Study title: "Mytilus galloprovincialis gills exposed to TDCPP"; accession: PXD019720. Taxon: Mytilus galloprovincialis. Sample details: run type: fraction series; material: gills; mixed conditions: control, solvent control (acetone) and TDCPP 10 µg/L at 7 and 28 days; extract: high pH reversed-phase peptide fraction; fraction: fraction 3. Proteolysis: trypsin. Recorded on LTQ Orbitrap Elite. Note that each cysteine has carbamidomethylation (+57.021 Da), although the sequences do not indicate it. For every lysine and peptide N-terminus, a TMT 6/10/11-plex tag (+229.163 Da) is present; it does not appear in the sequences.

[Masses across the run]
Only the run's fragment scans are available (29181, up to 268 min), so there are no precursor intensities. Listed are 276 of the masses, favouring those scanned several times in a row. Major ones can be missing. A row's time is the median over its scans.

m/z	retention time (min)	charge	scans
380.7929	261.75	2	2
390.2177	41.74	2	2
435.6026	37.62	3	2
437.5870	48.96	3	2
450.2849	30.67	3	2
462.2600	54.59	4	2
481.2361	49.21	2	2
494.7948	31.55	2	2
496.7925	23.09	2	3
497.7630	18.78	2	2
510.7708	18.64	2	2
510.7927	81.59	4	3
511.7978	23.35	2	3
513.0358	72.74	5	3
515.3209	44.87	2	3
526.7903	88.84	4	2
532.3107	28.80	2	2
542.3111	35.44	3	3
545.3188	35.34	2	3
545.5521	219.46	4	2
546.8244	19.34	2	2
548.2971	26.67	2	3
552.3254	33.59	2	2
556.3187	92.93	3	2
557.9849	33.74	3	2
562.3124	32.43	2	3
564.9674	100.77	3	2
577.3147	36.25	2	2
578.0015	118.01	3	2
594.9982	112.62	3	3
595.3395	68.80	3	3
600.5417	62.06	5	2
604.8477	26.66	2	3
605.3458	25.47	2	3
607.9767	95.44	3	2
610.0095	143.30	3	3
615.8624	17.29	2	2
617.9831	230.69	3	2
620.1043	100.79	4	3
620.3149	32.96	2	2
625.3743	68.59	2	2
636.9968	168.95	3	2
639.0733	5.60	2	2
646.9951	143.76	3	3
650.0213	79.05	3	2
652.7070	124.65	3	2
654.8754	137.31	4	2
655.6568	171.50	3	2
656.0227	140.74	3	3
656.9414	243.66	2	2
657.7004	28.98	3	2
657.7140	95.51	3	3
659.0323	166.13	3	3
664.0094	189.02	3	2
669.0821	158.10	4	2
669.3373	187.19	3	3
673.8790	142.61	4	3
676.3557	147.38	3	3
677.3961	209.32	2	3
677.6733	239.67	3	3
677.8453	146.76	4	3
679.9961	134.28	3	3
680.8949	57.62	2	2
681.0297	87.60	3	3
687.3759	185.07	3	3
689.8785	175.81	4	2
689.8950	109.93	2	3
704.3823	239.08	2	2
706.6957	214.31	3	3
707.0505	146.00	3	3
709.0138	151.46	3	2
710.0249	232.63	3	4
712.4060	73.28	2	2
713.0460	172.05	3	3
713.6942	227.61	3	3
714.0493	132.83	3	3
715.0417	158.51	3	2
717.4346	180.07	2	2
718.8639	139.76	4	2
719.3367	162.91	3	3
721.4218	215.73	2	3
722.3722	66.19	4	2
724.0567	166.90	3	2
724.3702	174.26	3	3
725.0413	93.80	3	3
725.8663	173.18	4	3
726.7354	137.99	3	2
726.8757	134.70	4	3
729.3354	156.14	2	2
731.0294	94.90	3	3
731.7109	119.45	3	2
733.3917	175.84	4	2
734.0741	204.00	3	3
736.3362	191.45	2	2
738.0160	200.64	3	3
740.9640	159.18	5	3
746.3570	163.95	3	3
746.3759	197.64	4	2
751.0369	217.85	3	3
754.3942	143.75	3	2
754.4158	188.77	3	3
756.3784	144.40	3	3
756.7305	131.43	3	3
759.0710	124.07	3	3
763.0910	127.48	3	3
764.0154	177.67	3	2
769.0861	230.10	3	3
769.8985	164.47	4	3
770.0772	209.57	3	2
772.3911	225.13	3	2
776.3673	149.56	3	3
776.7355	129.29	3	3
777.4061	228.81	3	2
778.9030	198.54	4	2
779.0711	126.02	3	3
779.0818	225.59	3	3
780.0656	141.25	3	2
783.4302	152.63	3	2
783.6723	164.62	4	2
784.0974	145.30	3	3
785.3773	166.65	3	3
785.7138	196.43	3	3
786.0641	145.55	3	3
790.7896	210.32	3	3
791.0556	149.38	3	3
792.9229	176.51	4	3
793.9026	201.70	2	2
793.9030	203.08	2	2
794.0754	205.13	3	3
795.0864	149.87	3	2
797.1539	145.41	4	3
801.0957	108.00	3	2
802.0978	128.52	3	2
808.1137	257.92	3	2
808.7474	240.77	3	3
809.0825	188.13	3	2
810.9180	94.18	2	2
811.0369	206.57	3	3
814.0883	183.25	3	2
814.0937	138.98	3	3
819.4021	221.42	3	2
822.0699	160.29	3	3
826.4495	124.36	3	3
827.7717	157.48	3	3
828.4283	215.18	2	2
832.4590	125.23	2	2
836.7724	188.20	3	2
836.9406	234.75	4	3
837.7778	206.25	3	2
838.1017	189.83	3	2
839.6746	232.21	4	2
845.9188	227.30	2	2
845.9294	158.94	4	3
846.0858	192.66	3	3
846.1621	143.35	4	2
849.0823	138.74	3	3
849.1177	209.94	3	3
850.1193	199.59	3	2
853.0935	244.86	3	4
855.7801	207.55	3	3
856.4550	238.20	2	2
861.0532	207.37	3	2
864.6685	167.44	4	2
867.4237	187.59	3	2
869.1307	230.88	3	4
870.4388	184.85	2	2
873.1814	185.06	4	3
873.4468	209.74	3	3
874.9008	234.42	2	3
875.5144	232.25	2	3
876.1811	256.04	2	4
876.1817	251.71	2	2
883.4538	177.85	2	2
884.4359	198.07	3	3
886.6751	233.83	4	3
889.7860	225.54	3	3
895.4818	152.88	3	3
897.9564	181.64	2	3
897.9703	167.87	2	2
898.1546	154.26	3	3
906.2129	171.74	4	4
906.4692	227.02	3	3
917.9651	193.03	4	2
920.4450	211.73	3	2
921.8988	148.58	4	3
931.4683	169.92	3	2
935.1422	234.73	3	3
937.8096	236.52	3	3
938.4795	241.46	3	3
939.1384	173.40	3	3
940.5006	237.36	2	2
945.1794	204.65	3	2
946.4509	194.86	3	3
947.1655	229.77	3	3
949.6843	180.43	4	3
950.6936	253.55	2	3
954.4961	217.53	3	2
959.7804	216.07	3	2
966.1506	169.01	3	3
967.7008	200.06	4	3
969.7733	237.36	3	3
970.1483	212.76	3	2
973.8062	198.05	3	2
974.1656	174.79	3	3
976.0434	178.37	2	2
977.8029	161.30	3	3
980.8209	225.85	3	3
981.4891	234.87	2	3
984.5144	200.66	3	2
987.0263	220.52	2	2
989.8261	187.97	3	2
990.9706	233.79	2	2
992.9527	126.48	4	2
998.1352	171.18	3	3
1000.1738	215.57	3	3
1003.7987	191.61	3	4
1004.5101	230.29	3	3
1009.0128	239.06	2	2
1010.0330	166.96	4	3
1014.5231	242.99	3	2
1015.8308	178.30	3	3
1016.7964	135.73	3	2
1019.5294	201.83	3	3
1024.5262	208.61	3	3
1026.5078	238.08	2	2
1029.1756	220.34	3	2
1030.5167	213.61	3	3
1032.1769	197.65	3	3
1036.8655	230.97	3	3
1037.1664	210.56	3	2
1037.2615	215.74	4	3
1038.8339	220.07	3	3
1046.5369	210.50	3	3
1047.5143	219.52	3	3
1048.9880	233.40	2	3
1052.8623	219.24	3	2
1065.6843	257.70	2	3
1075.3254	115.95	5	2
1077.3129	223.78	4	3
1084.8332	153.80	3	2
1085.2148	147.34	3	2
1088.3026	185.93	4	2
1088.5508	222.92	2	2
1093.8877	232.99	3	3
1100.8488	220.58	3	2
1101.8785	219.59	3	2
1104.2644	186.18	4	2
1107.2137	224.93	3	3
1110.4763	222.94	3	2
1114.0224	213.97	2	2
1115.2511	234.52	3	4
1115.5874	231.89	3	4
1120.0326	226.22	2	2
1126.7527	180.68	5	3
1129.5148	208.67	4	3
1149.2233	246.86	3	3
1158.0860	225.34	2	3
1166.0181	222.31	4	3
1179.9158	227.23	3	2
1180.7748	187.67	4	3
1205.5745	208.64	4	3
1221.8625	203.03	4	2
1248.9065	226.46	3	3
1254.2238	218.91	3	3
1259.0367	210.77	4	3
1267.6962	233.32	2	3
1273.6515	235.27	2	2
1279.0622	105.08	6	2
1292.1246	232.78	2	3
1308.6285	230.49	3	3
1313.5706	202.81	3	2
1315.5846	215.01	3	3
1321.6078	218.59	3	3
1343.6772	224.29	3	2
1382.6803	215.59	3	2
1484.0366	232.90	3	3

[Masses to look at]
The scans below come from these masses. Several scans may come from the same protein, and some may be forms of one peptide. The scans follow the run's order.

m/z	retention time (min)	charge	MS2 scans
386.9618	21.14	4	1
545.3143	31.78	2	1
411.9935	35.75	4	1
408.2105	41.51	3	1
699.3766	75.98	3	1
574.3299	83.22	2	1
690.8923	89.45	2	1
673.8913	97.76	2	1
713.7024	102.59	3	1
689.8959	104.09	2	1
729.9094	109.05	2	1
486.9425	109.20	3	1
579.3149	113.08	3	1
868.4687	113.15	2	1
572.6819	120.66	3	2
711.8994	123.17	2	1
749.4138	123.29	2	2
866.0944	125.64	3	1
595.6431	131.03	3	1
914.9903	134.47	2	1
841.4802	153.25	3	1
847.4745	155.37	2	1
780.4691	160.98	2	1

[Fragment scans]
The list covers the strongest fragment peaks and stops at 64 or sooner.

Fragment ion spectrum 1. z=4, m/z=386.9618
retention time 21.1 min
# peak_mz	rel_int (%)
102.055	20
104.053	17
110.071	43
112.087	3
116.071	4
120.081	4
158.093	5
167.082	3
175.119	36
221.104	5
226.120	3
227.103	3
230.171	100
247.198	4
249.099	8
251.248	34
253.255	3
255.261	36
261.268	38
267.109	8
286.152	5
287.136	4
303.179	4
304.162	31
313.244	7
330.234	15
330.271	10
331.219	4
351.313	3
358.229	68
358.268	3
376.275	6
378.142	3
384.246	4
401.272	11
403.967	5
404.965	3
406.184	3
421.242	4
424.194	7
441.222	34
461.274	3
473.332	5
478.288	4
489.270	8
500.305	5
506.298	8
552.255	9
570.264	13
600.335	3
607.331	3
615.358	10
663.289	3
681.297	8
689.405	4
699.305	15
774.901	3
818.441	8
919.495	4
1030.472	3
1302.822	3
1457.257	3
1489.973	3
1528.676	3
Suggested sequence: QMKEEHER
Conf.: 99%
Other possibilities: none found
Protein: Meiosis-specific nuclear structural protein 1 (MGAL_10B002829, A0A8B6FQY4)
Fragment assignments: 175.119 y1; 304.162 y2; 441.222 y3; 570.264 y4; 699.305 y5; 358.229 b1; 489.270 b2; 158.093 y1-NH3; 286.152 y2-H2O; 287.136 y2-NH3; 424.194 y3-NH3; 552.255 y4-H2O; 681.297 y5-H2O; 330.234 a1; 461.274 a2; 249.099 internal EH-H2O; 267.109 internal EH; 102.055 imm E; 104.053 imm M; 110.071 imm H; 112.087 imm R-NH3; 230.171 tag ion

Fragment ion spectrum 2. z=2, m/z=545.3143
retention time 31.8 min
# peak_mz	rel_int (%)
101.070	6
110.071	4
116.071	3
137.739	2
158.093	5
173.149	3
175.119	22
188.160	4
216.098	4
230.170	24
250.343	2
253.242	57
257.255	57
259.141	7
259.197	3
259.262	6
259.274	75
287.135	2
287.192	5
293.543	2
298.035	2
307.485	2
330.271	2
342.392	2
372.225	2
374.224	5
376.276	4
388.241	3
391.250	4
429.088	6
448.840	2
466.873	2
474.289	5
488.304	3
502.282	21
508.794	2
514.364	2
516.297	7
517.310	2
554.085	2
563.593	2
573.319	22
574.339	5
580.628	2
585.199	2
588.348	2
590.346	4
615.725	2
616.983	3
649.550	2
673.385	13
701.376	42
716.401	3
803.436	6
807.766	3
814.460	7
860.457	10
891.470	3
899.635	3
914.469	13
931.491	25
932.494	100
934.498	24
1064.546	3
Suggested sequence: GSQAQLTR
Conf.: 99%
Other possibilities: none found
Protein: Myosin VI (MGAL_10B023042, A0A8B6H0Z6)
Fragment assignments: 175.119 y1; 517.310 y4; 588.348 y5; 716.401 y6; 803.436 y7; 287.192 b1; 374.224 b2; 502.282 b3; 573.319 b4; 701.376 b5; 814.460 b6; 158.093 y1-NH3; 259.141 y2-NH3; 372.225 y3-NH3; 259.197 a1; 474.289 a3; 673.385 a5; 287.135 internal SQA; 101.070 imm Q; 230.170 tag ion

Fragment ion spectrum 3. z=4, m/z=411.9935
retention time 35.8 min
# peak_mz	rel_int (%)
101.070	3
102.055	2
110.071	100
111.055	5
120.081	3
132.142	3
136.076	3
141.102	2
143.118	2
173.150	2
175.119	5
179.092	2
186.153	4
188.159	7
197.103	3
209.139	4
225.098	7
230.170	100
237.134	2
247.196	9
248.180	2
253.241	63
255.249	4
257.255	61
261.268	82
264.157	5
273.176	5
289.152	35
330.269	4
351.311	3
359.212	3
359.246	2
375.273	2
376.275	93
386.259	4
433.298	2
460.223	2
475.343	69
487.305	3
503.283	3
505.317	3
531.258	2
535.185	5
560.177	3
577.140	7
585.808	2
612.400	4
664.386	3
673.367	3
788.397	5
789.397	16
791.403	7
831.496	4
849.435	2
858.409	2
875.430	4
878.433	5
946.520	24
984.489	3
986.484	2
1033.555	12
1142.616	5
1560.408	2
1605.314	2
Suggested sequence: EKDDSHVK
Conf.: 95%
Other possibilities: none found
Protein: Dynein regulatry complex protein 1 (MGAL_10B004609, A0A8B6DGU4)
Fragment assignments: 376.275 y1; 475.343 y2; 612.400 y3; 359.212 b1; 831.496 b3; 946.520 b4; 1033.555 b5; 585.808 b6^2+; 359.246 y1-NH3; 102.055 imm E; 110.071 imm H; 230.170 tag ion

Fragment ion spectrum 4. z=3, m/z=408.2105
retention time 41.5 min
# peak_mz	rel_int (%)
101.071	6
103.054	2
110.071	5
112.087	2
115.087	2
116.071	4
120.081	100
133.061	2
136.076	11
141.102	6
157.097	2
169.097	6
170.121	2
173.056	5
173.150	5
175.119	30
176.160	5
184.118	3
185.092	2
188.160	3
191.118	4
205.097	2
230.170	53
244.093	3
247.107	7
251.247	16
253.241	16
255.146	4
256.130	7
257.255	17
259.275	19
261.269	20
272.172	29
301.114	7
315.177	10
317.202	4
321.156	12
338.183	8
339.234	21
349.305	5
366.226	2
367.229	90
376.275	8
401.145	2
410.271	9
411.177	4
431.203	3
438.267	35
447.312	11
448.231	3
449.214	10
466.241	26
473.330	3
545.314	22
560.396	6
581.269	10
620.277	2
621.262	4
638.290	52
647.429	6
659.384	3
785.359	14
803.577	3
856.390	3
Suggested sequence: HAFGDQYR
Conf.: 99%
Other possibilities: none found
Protein: Isocitrate dehydrogenase [NADP] (MGAL_10B004483, I1VYX3)
Fragment assignments: 175.119 y1; 338.183 y2; 466.241 y3; 581.269 y4; 638.290 y5; 785.359 y6; 856.390 y7; 367.229 b1; 184.118 b1^2+; 438.267 b2; 321.156 y2-NH3; 448.231 y3-H2O; 449.214 y3-NH3; 620.277 y5-H2O; 621.262 y5-NH3; 339.234 a1; 410.271 a2; 173.056 internal GD; 205.097 internal FG; 244.093 internal DQ; 301.114 internal GDQ; 101.071 imm Q; 110.071 imm H; 112.087 imm R-NH3; 120.081 imm F; 136.076 imm Y; 230.170 tag ion

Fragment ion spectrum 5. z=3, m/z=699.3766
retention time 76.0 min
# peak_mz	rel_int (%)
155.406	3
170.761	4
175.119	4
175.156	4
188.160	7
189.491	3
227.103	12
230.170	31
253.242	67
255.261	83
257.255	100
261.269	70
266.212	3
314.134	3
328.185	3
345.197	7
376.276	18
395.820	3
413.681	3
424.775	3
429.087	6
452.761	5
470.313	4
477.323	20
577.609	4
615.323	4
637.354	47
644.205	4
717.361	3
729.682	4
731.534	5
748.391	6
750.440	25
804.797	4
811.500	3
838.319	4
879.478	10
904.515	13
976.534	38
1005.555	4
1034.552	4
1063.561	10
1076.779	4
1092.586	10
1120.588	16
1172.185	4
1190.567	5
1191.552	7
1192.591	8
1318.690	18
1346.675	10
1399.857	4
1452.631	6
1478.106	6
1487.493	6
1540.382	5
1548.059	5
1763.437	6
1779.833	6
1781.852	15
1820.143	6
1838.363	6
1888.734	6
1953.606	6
Suggested sequence: DKSDESPEICTK
Conf.: 99%
Other possibilities: none found
Protein: Uncharacterized protein (MGAL_10B015990, A0A8B6BZF5)
Fragment assignments: 376.276 y1; 477.323 y2; 637.354 y3; 750.440 y4; 879.478 y5; 976.534 y6; 1063.561 y7; 345.197 b1; 904.515 b4; 452.761 b4^2+; 1120.588 b6; 1346.675 b8; 1092.586 a6; 1318.690 a8; 314.134 internal ESP; 230.170 tag ion

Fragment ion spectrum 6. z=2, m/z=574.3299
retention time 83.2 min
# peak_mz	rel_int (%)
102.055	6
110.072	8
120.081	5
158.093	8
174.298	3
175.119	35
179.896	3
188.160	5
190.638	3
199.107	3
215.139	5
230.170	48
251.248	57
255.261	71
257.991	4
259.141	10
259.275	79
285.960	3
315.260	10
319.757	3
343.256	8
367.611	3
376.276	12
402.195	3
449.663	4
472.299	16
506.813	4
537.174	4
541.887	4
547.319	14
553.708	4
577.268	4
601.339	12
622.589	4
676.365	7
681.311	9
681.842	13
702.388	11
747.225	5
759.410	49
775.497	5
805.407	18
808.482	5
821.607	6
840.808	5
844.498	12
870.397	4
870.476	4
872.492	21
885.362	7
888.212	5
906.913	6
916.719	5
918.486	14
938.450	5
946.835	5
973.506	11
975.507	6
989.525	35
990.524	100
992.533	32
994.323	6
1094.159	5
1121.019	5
Suggested sequence: LEETGLTR
Conf.: 99%
Other possibilities: none found
Protein: Myosin VI (MGAL_10B023042, A0A8B6H0Z6)
Fragment assignments: 175.119 y1; 547.319 y5; 676.365 y6; 805.407 y7; 343.256 b1; 472.299 b2; 601.339 b3; 702.388 b4; 759.410 b5; 872.492 b6; 158.093 y1-NH3; 259.141 y2-NH3; 315.260 a1; 844.498 a6; 102.055 imm E; 230.170 tag ion

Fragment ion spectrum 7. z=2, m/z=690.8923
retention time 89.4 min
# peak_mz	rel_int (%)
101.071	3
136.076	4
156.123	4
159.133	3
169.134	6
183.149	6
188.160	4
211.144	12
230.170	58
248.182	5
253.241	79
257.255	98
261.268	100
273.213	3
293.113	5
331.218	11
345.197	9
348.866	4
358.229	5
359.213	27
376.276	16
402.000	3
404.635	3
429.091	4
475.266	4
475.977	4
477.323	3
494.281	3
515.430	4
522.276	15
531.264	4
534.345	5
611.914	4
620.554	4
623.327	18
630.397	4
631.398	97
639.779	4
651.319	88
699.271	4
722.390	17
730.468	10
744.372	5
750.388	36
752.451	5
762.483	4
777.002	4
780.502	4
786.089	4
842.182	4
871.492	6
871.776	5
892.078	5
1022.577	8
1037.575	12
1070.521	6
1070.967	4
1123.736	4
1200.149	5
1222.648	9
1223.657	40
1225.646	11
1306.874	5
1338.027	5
Suggested sequence: EYEVPGTK
Conf.: 99%
Other possibilities: none found
Protein: Staphylococcal nuclease domain-containing protein 1 (MGAL_10B092222A, A0A8B6CGD1)
Fragment assignments: 376.276 y1; 477.323 y2; 534.345 y3; 631.398 y4; 730.468 y5; 1022.577 y7; 359.213 b1; 522.276 b2; 651.319 b3; 750.388 b4; 331.218 a1; 494.281 a2; 623.327 a3; 722.390 a4; 136.076 imm Y; 230.170 tag ion

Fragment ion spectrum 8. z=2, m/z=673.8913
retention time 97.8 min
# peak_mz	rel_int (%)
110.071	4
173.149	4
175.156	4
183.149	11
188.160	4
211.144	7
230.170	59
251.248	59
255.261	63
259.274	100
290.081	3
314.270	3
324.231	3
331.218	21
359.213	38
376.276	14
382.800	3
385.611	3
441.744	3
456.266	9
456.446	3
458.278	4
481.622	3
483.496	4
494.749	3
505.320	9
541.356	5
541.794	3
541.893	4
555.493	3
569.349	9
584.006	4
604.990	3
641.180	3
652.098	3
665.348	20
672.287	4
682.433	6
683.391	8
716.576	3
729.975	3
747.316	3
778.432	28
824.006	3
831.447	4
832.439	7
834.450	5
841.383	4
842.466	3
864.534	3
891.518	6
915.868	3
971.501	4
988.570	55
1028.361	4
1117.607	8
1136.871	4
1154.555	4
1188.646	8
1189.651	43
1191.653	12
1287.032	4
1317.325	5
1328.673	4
Suggested sequence: EPILCEK
Conf.: 99%
Other possibilities: none found
Protein: Isocitrate dehydrogenase [NADP] (MGAL_10B004483, I1VYX3)
Fragment assignments: 376.276 y1; 505.320 y2; 665.348 y3; 778.432 y4; 891.518 y5; 988.570 y6; 359.213 b1; 456.266 b2; 569.349 b3; 682.433 b4; 842.466 b5; 971.501 b6; 331.218 a1; 541.356 a3; 230.170 tag ion

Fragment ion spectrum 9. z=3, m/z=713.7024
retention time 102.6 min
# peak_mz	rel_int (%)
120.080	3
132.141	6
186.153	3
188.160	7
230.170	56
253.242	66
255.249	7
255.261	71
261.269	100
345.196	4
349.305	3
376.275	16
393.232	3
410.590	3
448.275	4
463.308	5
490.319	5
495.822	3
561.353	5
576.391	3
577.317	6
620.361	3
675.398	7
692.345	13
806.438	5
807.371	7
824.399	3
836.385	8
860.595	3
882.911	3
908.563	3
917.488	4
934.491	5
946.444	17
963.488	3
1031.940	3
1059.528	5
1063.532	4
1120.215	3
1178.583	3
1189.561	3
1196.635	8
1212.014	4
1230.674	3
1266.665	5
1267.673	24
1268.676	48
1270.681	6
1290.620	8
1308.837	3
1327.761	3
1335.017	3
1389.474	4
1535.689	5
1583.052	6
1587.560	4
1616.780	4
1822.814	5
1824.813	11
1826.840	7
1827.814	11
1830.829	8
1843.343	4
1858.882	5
Suggested sequence: FAEDDRIEQMNANK
Conf.: 99%
Other possibilities: none found
Protein: Meiosis-specific nuclear structural protein 1 (MGAL_10B002829, A0A8B6FQY4)
Fragment assignments: 376.275 y1; 490.319 y2; 561.353 y3; 675.398 y4; 806.438 y5; 934.491 y6; 1063.532 y7; 448.275 b2; 577.317 b3; 692.345 b4; 807.371 b5; 946.444 b6-NH3; 1059.528 b7-NH3; 120.080 imm F; 230.170 tag ion

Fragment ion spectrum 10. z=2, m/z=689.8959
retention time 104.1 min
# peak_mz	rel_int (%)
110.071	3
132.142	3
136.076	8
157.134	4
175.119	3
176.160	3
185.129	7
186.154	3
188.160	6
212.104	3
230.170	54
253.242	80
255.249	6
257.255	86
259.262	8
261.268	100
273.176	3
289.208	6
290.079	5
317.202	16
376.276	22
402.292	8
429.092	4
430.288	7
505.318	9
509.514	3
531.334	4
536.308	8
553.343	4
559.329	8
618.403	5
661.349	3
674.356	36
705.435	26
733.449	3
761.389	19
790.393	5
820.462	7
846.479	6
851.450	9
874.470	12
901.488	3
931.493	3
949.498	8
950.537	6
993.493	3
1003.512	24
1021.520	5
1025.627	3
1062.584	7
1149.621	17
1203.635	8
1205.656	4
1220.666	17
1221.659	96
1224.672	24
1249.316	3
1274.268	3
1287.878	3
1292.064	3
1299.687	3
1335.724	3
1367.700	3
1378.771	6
Suggested sequence: SIEDSLEK
Conf.: 99%
Other possibilities: none found
Protein: Myosin VI (MGAL_10B023042, A0A8B6H0Z6)
Fragment assignments: 376.276 y1; 505.318 y2; 618.403 y3; 705.435 y4; 820.462 y5; 949.498 y6; 1062.584 y7; 317.202 b1; 430.288 b2; 559.329 b3; 674.356 b4; 761.389 b5; 874.470 b6; 1003.512 b7; 931.493 y6-H2O; 289.208 a1; 402.292 a2; 531.334 a3; 846.479 a6; 230.170 tag ion

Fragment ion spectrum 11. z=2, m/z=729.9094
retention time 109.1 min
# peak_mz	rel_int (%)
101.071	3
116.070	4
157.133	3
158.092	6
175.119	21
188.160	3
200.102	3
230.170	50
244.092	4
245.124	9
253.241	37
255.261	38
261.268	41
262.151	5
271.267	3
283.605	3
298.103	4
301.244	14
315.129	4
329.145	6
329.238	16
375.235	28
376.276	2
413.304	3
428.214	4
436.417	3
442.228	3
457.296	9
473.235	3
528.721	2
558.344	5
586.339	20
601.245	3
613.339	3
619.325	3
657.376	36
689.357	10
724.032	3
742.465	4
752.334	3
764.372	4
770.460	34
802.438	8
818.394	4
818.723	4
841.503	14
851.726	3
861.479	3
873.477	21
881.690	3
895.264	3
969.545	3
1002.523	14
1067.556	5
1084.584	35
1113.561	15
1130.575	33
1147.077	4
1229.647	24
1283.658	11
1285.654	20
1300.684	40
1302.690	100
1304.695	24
Suggested sequence: VQEALAQDISR
Conf.: 99%
Other possibilities: none found
Protein: Meiosis-specific nuclear structural protein 1 (MGAL_10B002829, A0A8B6FQY4)
Fragment assignments: 175.119 y1; 262.151 y2; 375.235 y3; 689.357 y6; 802.438 y7; 873.477 y8; 1002.523 y9; 1130.575 y10; 329.238 b1; 457.296 b2; 586.339 b3; 657.376 b4; 770.460 b5; 841.503 b6; 1084.584 b8; 158.092 y1-NH3; 245.124 y2-NH3; 473.235 y4-NH3; 1113.561 y10-NH3; 1067.556 b8-NH3; 301.244 a1; 558.344 a3; 742.465 a5; 200.102 internal AQ; 244.092 internal QD; 315.129 internal AQD; 329.145 internal QEA; 428.214 internal LAQD; 442.228 internal QEAL; 101.071 imm Q; 230.170 tag ion

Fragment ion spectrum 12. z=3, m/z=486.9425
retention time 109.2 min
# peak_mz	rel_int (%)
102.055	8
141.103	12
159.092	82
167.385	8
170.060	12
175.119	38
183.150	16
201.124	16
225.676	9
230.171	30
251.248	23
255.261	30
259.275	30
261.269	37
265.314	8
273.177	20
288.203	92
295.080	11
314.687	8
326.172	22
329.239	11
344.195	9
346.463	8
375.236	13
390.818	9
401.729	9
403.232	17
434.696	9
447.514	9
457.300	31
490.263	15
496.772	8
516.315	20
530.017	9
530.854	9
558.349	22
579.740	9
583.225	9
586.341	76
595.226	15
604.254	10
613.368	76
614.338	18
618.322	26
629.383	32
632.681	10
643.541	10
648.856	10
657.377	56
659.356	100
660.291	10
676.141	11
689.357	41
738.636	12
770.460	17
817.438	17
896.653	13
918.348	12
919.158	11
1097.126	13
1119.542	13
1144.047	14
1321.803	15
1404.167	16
The same neutral mass as scan 11, in a different charge state and at about the same time. Recurring here: that scan's b1, b2, b3, b4, b5, y1, y3 and y6.
Suggested sequence: VQEALAQDISR
Conf.: 99%
Other possibilities: none found
Protein: Meiosis-specific nuclear structural protein 1 (MGAL_10B002829, A0A8B6FQY4)
Fragment assignments: 175.119 y1; 375.236 y3; 490.263 y4; 618.322 y5; 689.357 y6; 401.729 y7^2+; 329.239 b1; 457.300 b2; 586.341 b3; 657.377 b4; 770.460 b5; 558.349 a3; 629.383 a4; 102.055 imm E; 230.171 tag ion

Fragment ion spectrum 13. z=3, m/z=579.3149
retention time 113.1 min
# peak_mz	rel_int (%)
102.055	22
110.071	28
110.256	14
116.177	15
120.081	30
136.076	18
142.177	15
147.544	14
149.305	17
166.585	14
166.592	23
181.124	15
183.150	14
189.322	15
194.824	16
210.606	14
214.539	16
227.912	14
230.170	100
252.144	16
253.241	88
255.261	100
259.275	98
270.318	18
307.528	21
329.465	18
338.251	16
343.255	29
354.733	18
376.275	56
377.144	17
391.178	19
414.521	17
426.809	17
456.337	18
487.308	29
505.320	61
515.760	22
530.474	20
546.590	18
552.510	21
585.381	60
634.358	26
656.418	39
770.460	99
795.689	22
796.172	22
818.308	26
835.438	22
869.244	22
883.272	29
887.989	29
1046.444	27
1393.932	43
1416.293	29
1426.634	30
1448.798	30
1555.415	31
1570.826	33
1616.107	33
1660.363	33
Suggested sequence: LLEANMSNEEK
Conf.: 99%
Other possibilities: none found
Protein: Meiosis-specific nuclear structural protein 1 (MGAL_10B002829, A0A8B6FQY4)
Fragment assignments: 376.275 y1; 505.320 y2; 634.358 y3; 835.438 y5; 343.255 b1; 456.337 b2; 585.381 b3; 656.418 b4; 770.460 b5; 487.308 y2-H2O; 102.055 imm E; 230.170 tag ion

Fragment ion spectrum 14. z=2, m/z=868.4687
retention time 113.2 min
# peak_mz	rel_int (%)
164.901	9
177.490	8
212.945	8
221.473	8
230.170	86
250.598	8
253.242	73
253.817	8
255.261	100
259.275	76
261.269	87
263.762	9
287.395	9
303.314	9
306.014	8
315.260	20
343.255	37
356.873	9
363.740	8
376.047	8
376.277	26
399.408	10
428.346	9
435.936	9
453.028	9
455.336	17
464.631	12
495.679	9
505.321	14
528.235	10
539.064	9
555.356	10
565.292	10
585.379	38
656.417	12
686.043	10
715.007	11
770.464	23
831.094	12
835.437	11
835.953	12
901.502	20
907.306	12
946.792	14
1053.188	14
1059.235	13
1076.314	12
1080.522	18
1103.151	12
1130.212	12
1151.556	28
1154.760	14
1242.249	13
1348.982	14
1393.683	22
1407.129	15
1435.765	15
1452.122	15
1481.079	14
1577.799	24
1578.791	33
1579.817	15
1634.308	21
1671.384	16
Same neutral mass as scan 13, at another charge and at about the same time. Recurring here: scan 13's b1, b3, b4, b5, y1, y2 and y5.
Suggested sequence: LLEANMSNEEK
Conf.: 99%
Other possibilities: none found
Protein: Meiosis-specific nuclear structural protein 1 (MGAL_10B002829, A0A8B6FQY4)
Fragment assignments: 376.277 y1; 505.321 y2; 835.437 y5; 1080.522 y7; 1151.556 y8; 1393.683 y10; 343.255 b1; 585.379 b3; 656.417 b4; 770.464 b5; 901.502 b6; 315.260 a1; 428.346 a2; 230.170 tag ion

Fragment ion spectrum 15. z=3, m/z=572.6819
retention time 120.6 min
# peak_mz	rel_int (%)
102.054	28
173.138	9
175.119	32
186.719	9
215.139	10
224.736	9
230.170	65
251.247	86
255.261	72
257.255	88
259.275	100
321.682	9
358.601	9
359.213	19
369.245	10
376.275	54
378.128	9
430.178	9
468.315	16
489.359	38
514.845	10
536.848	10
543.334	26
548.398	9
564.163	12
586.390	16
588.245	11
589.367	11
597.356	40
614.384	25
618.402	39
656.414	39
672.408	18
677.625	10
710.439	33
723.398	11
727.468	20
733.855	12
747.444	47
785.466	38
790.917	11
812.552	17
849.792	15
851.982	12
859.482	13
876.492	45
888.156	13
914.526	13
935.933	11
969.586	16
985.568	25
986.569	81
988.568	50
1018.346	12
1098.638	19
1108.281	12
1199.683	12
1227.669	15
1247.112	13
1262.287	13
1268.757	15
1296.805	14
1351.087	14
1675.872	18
Suggested sequence: RVEILEEELK
Conf.: 99%
Other possibilities: none found
Protein: DUF4795 domain-containing protein (MGAL_10B048926, A0A8B6G5Q9)
Fragment assignments: 376.275 y1; 489.359 y2; 618.402 y3; 747.444 y4; 876.492 y5; 614.384 b3; 727.468 b4; 969.586 b6; 1098.638 b7; 1227.669 b8; 468.315 b2-NH3; 597.356 b3-NH3; 710.439 b4-NH3; 586.390 a3; 1199.683 a8; 102.054 imm E; 230.170 tag ion

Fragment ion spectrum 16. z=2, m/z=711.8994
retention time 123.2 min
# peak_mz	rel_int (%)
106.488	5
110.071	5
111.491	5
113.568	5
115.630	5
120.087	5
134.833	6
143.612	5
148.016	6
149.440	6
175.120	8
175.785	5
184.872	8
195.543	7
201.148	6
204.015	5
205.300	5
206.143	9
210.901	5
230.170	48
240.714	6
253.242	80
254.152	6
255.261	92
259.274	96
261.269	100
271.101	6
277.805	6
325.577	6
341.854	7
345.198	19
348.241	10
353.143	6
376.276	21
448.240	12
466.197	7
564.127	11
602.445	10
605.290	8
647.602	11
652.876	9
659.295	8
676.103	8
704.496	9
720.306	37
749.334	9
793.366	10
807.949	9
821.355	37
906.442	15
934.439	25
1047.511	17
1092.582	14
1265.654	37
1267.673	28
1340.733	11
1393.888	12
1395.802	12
Suggested sequence: DMEDTILK
Conf.: 95%
Other possibilities: none found
Protein: Meiosis-specific nuclear structural protein 1 (MGAL_10B002829, A0A8B6FQY4)
Fragment assignments: 376.276 y1; 602.445 y3; 345.198 b1; 720.306 b4; 821.355 b5; 934.439 b6; 448.240 a2; 793.366 a5; 906.442 a6; 230.170 tag ion

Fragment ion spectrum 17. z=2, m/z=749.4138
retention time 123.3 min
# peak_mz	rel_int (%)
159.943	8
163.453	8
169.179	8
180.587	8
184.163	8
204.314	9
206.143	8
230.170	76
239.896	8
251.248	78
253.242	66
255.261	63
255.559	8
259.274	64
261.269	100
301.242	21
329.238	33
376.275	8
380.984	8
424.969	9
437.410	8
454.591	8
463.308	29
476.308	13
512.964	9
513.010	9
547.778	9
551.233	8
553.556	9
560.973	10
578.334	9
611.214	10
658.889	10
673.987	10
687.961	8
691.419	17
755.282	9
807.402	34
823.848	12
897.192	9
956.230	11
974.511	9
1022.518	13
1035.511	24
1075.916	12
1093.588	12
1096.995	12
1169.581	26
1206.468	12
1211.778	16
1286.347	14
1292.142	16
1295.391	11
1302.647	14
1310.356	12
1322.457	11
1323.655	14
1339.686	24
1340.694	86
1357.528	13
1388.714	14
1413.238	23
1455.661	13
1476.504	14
Suggested sequence: VFTDDIDSK
Conf.: 99%
Other possibilities: none found
Protein: DUF4795 domain-containing protein (MGAL_10B048926, A0A8B6G5Q9)
Fragment assignments: 376.275 y1; 463.308 y2; 578.334 y3; 691.419 y4; 1022.518 y7; 1169.581 y8; 329.238 b1; 476.308 b2; 807.402 b5; 1035.511 b7; 301.242 a1; 230.170 tag ion

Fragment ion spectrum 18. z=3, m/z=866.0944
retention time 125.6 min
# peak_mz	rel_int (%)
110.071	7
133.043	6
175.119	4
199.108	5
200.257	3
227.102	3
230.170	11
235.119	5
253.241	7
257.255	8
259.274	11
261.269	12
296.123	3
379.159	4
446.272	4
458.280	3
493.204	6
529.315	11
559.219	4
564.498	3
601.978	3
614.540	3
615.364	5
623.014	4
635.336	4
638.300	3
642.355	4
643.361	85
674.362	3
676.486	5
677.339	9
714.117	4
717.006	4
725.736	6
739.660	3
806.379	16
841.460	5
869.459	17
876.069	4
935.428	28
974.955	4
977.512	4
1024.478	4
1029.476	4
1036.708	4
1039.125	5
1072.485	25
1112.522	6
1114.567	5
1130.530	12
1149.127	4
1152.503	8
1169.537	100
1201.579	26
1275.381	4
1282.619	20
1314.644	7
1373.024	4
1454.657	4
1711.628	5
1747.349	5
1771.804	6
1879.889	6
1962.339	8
Suggested sequence: LDANPECTAILPHEEACTGLR
Conf.: 99%
Other possibilities: none found
Protein: Neurexin (MGAL_10B013425, A0A8B6FDZ2)
Fragment assignments: 175.119 y1; 446.272 y4; 677.339 y6; 806.379 y7; 935.428 y8; 1072.485 y9; 1169.537 y10; 1282.619 y11; 458.280 b2; 529.315 b3; 643.361 b4; 869.459 b6; 1029.476 b7; 1130.530 b8; 1201.579 b9; 1314.644 b10; 1152.503 y10-NH3; 1112.522 b8-H2O; 615.364 a4; 841.460 a6; 199.108 internal PE-CO; 227.102 internal PE; 235.119 internal PH; 493.204 internal PHEE; 559.219 internal PECTA; 110.071 imm H; 133.043 imm C(cam); 230.170 tag ion

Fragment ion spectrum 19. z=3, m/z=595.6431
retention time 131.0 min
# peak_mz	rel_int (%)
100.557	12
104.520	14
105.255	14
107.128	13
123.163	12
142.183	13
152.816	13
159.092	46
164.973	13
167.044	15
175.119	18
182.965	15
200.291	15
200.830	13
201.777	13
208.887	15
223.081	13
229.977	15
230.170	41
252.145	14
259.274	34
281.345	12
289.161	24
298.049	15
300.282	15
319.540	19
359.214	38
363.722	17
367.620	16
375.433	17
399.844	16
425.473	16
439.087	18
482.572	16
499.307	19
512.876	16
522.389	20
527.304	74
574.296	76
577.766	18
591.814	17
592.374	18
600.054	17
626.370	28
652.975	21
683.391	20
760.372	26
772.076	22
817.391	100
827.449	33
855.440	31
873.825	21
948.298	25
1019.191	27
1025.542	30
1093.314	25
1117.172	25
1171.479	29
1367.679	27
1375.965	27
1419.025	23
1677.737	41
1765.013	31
Suggested sequence: EPAVGN(deam)GIGWGVENR
Conf.: 90%
Other possibilities: none found
Protein: Methyltransferase domain-containing protein (MGAL_10B077778, A0A8B6DHM6)
Fragment assignments: 175.119 y1; 289.161 y2; 574.296 y5; 760.372 y6; 817.391 y7; 359.214 b1; 527.304 b3; 626.370 b4; 683.391 b5; 855.440 b7; 1025.542 b9; 499.307 a3; 827.449 a7; 159.092 imm W; 230.170 tag ion

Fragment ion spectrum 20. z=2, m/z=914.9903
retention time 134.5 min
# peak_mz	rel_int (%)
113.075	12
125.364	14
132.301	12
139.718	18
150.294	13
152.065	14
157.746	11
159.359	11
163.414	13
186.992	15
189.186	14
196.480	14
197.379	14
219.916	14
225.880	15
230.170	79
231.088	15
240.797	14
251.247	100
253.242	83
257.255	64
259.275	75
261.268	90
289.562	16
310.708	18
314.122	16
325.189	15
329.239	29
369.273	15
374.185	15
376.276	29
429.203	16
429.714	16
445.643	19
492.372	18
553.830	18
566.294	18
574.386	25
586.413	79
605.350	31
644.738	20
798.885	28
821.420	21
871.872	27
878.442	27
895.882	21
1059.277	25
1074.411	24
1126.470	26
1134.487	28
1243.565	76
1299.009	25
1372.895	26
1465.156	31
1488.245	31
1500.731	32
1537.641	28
Suggested sequence: VFESEGYSDPIK
Conf.: 99%
Other possibilities: none found
Protein: Cilia-and flagella-associated protein 96 (MGAL_10B061854, A0A8B6CAJ7)
Fragment assignments: 376.276 y1; 586.413 y3; 1500.731 y11; 329.239 b1; 605.350 b3; 821.420 b5; 878.442 b6; 1243.565 b9; 230.170 tag ion

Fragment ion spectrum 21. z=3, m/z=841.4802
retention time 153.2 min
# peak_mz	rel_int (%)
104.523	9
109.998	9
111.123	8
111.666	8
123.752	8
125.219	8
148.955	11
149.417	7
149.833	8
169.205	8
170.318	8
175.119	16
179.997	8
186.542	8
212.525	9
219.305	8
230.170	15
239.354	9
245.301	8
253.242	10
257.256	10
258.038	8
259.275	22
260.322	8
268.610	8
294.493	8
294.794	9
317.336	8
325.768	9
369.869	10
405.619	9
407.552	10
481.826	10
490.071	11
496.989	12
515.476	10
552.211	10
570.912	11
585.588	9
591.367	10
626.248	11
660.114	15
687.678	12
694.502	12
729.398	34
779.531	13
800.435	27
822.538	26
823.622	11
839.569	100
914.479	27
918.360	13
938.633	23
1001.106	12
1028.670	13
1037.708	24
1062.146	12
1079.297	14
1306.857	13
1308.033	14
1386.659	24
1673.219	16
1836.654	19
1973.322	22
Suggested sequence: LAAEDANEVEDVVVPPLKR
Conf.: 90%
Other possibilities: none found
Protein: Myosin VI (MGAL_10B023042, A0A8B6H0Z6)
Fragment assignments: 175.119 y1; 839.569 y5; 938.633 y6; 1037.708 y7; 729.398 b5; 800.435 b6; 914.479 b7; 1386.659 b11; 822.538 y5-NH3; 230.170 tag ion

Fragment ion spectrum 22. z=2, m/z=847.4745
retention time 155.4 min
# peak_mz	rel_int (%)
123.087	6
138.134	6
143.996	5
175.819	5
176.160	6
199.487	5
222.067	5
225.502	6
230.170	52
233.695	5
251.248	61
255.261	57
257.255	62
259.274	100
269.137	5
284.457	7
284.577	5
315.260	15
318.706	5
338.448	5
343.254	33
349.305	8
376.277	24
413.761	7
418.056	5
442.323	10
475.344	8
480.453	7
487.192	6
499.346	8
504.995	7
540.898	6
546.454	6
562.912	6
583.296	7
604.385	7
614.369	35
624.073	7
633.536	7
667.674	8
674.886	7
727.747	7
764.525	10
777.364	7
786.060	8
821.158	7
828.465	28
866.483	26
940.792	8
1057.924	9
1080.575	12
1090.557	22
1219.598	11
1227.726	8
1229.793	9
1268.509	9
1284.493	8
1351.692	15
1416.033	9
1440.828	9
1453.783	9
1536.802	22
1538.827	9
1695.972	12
Suggested sequence: LVGDVDFDEVK
Conf.: 99%
Other possibilities: none found
Protein: C-1-tetrahydrofolate synthase, cytoplasmic (MGAL_10B025990, A0A8B6GBK5)
Fragment assignments: 376.277 y1; 475.344 y2; 604.385 y3; 866.483 y5; 1080.575 y7; 1351.692 y10; 343.254 b1; 442.323 b2; 499.346 b3; 614.369 b4; 828.465 b6; 1090.557 b8; 1219.598 b9; 315.260 a1; 230.170 tag ion

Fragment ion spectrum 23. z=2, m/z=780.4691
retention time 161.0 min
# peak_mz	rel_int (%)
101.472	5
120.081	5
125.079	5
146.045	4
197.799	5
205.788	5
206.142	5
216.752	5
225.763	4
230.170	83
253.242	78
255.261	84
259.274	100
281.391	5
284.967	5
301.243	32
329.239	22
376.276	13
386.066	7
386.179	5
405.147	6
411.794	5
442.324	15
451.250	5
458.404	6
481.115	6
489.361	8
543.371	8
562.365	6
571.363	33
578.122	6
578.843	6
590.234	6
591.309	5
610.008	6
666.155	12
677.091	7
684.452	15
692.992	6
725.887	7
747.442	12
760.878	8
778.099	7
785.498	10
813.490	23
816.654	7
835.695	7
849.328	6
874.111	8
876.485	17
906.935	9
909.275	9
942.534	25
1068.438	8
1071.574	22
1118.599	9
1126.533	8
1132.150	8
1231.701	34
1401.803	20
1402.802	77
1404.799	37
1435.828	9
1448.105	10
Suggested sequence: VLELEEELK
Conf.: 90%
Other possibilities: none found
Fragment assignments: 376.276 y1; 489.361 y2; 747.442 y4; 876.485 y5; 1118.599 y7; 1231.701 y8; 329.239 b1; 442.324 b2; 571.363 b3; 684.452 b4; 813.490 b5; 942.534 b6; 1071.574 b7; 301.243 a1; 543.371 a3; 785.498 a5; 230.170 tag ion

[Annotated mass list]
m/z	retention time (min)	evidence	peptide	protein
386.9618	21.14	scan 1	QMKEEHER	Meiosis-specific nuclear structural protein 1 (A0A8B6FQY4)
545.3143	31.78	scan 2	GSQAQLTR	Myosin VI (A0A8B6H0Z6)
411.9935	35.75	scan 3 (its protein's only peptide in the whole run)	EKDDSHVK	Dynein regulatry complex protein 1 (A0A8B6DGU4) (rests on one peptide)
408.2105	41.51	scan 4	HAFGDQYR	Isocitrate dehydrogenase [NADP] (I1VYX3)
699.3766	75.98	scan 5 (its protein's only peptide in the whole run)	DKSDESPEICTK	Uncharacterized protein (A0A8B6BZF5) (rests on one peptide)
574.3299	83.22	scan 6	LEETGLTR	Myosin VI (A0A8B6H0Z6)
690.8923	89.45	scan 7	EYEVPGTK	Staphylococcal nuclease domain-containing protein 1 (A0A8B6CGD1)
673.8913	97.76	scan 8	EPILCEK	Isocitrate dehydrogenase [NADP] (I1VYX3)
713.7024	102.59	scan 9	FAEDDRIEQMNANK	Meiosis-specific nuclear structural protein 1 (A0A8B6FQY4)
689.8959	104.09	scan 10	SIEDSLEK	Myosin VI (A0A8B6H0Z6)
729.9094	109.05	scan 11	VQEALAQDISR	Meiosis-specific nuclear structural protein 1 (A0A8B6FQY4)
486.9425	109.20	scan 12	VQEALAQDISR	Meiosis-specific nuclear structural protein 1 (A0A8B6FQY4)
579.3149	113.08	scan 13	LLEANMSNEEK	Meiosis-specific nuclear structural protein 1 (A0A8B6FQY4)
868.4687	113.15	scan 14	LLEANMSNEEK	Meiosis-specific nuclear structural protein 1 (A0A8B6FQY4)
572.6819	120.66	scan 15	RVEILEEELK	DUF4795 domain-containing protein (A0A8B6G5Q9)
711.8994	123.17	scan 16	DMEDTILK	Meiosis-specific nuclear structural protein 1 (A0A8B6FQY4)
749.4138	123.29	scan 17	VFTDDIDSK	DUF4795 domain-containing protein (A0A8B6G5Q9)
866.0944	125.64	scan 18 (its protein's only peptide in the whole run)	LDANPECTAILPHEEACTGLR	Neurexin (A0A8B6FDZ2) (rests on one peptide)
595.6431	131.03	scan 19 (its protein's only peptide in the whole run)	EPAVGN(deam)GIGWGVENR	Methyltransferase domain-containing protein (A0A8B6DHM6) (rests on one peptide)
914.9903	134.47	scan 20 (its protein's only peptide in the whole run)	VFESEGYSDPIK	Cilia-and flagella-associated protein 96 (A0A8B6CAJ7) (rests on one peptide)
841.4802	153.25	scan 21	LAAEDANEVEDVVVPPLKR	Myosin VI (A0A8B6H0Z6)
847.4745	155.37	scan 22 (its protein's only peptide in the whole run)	LVGDVDFDEVK	C-1-tetrahydrofolate synthase, cytoplasmic (A0A8B6GBK5) (rests on one peptide)
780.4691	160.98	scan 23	VLELEEELK	-

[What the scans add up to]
- Scans 1, 9, 11, 12, 13, 14 and 16: 5 peptides of Meiosis-specific nuclear structural protein 1 (MGAL_10B002829, A0A8B6FQY4). These scans cover residues 38-48, 66-73, 159-166, 333-343 and 418-431 of its 537 residues.
- Scans 2, 6, 10 and 21: 4 peptides of Myosin VI (MGAL_10B023042, A0A8B6H0Z6). These scans cover residues 854-861, 882-889, 1028-1046 and 1208-1215 of its 1258 residues.
- Scans 4 and 8: 2 peptides of Isocitrate dehydrogenase [NADP] (MGAL_10B004483, I1VYX3). These scans cover residues 148-154 and 171-178 of its 448 residues.
- Scans 15 and 17: 2 peptides of DUF4795 domain-containing protein (MGAL_10B048926, A0A8B6G5Q9). These scans cover residues 145-154 and 518-526 of its 845 residues.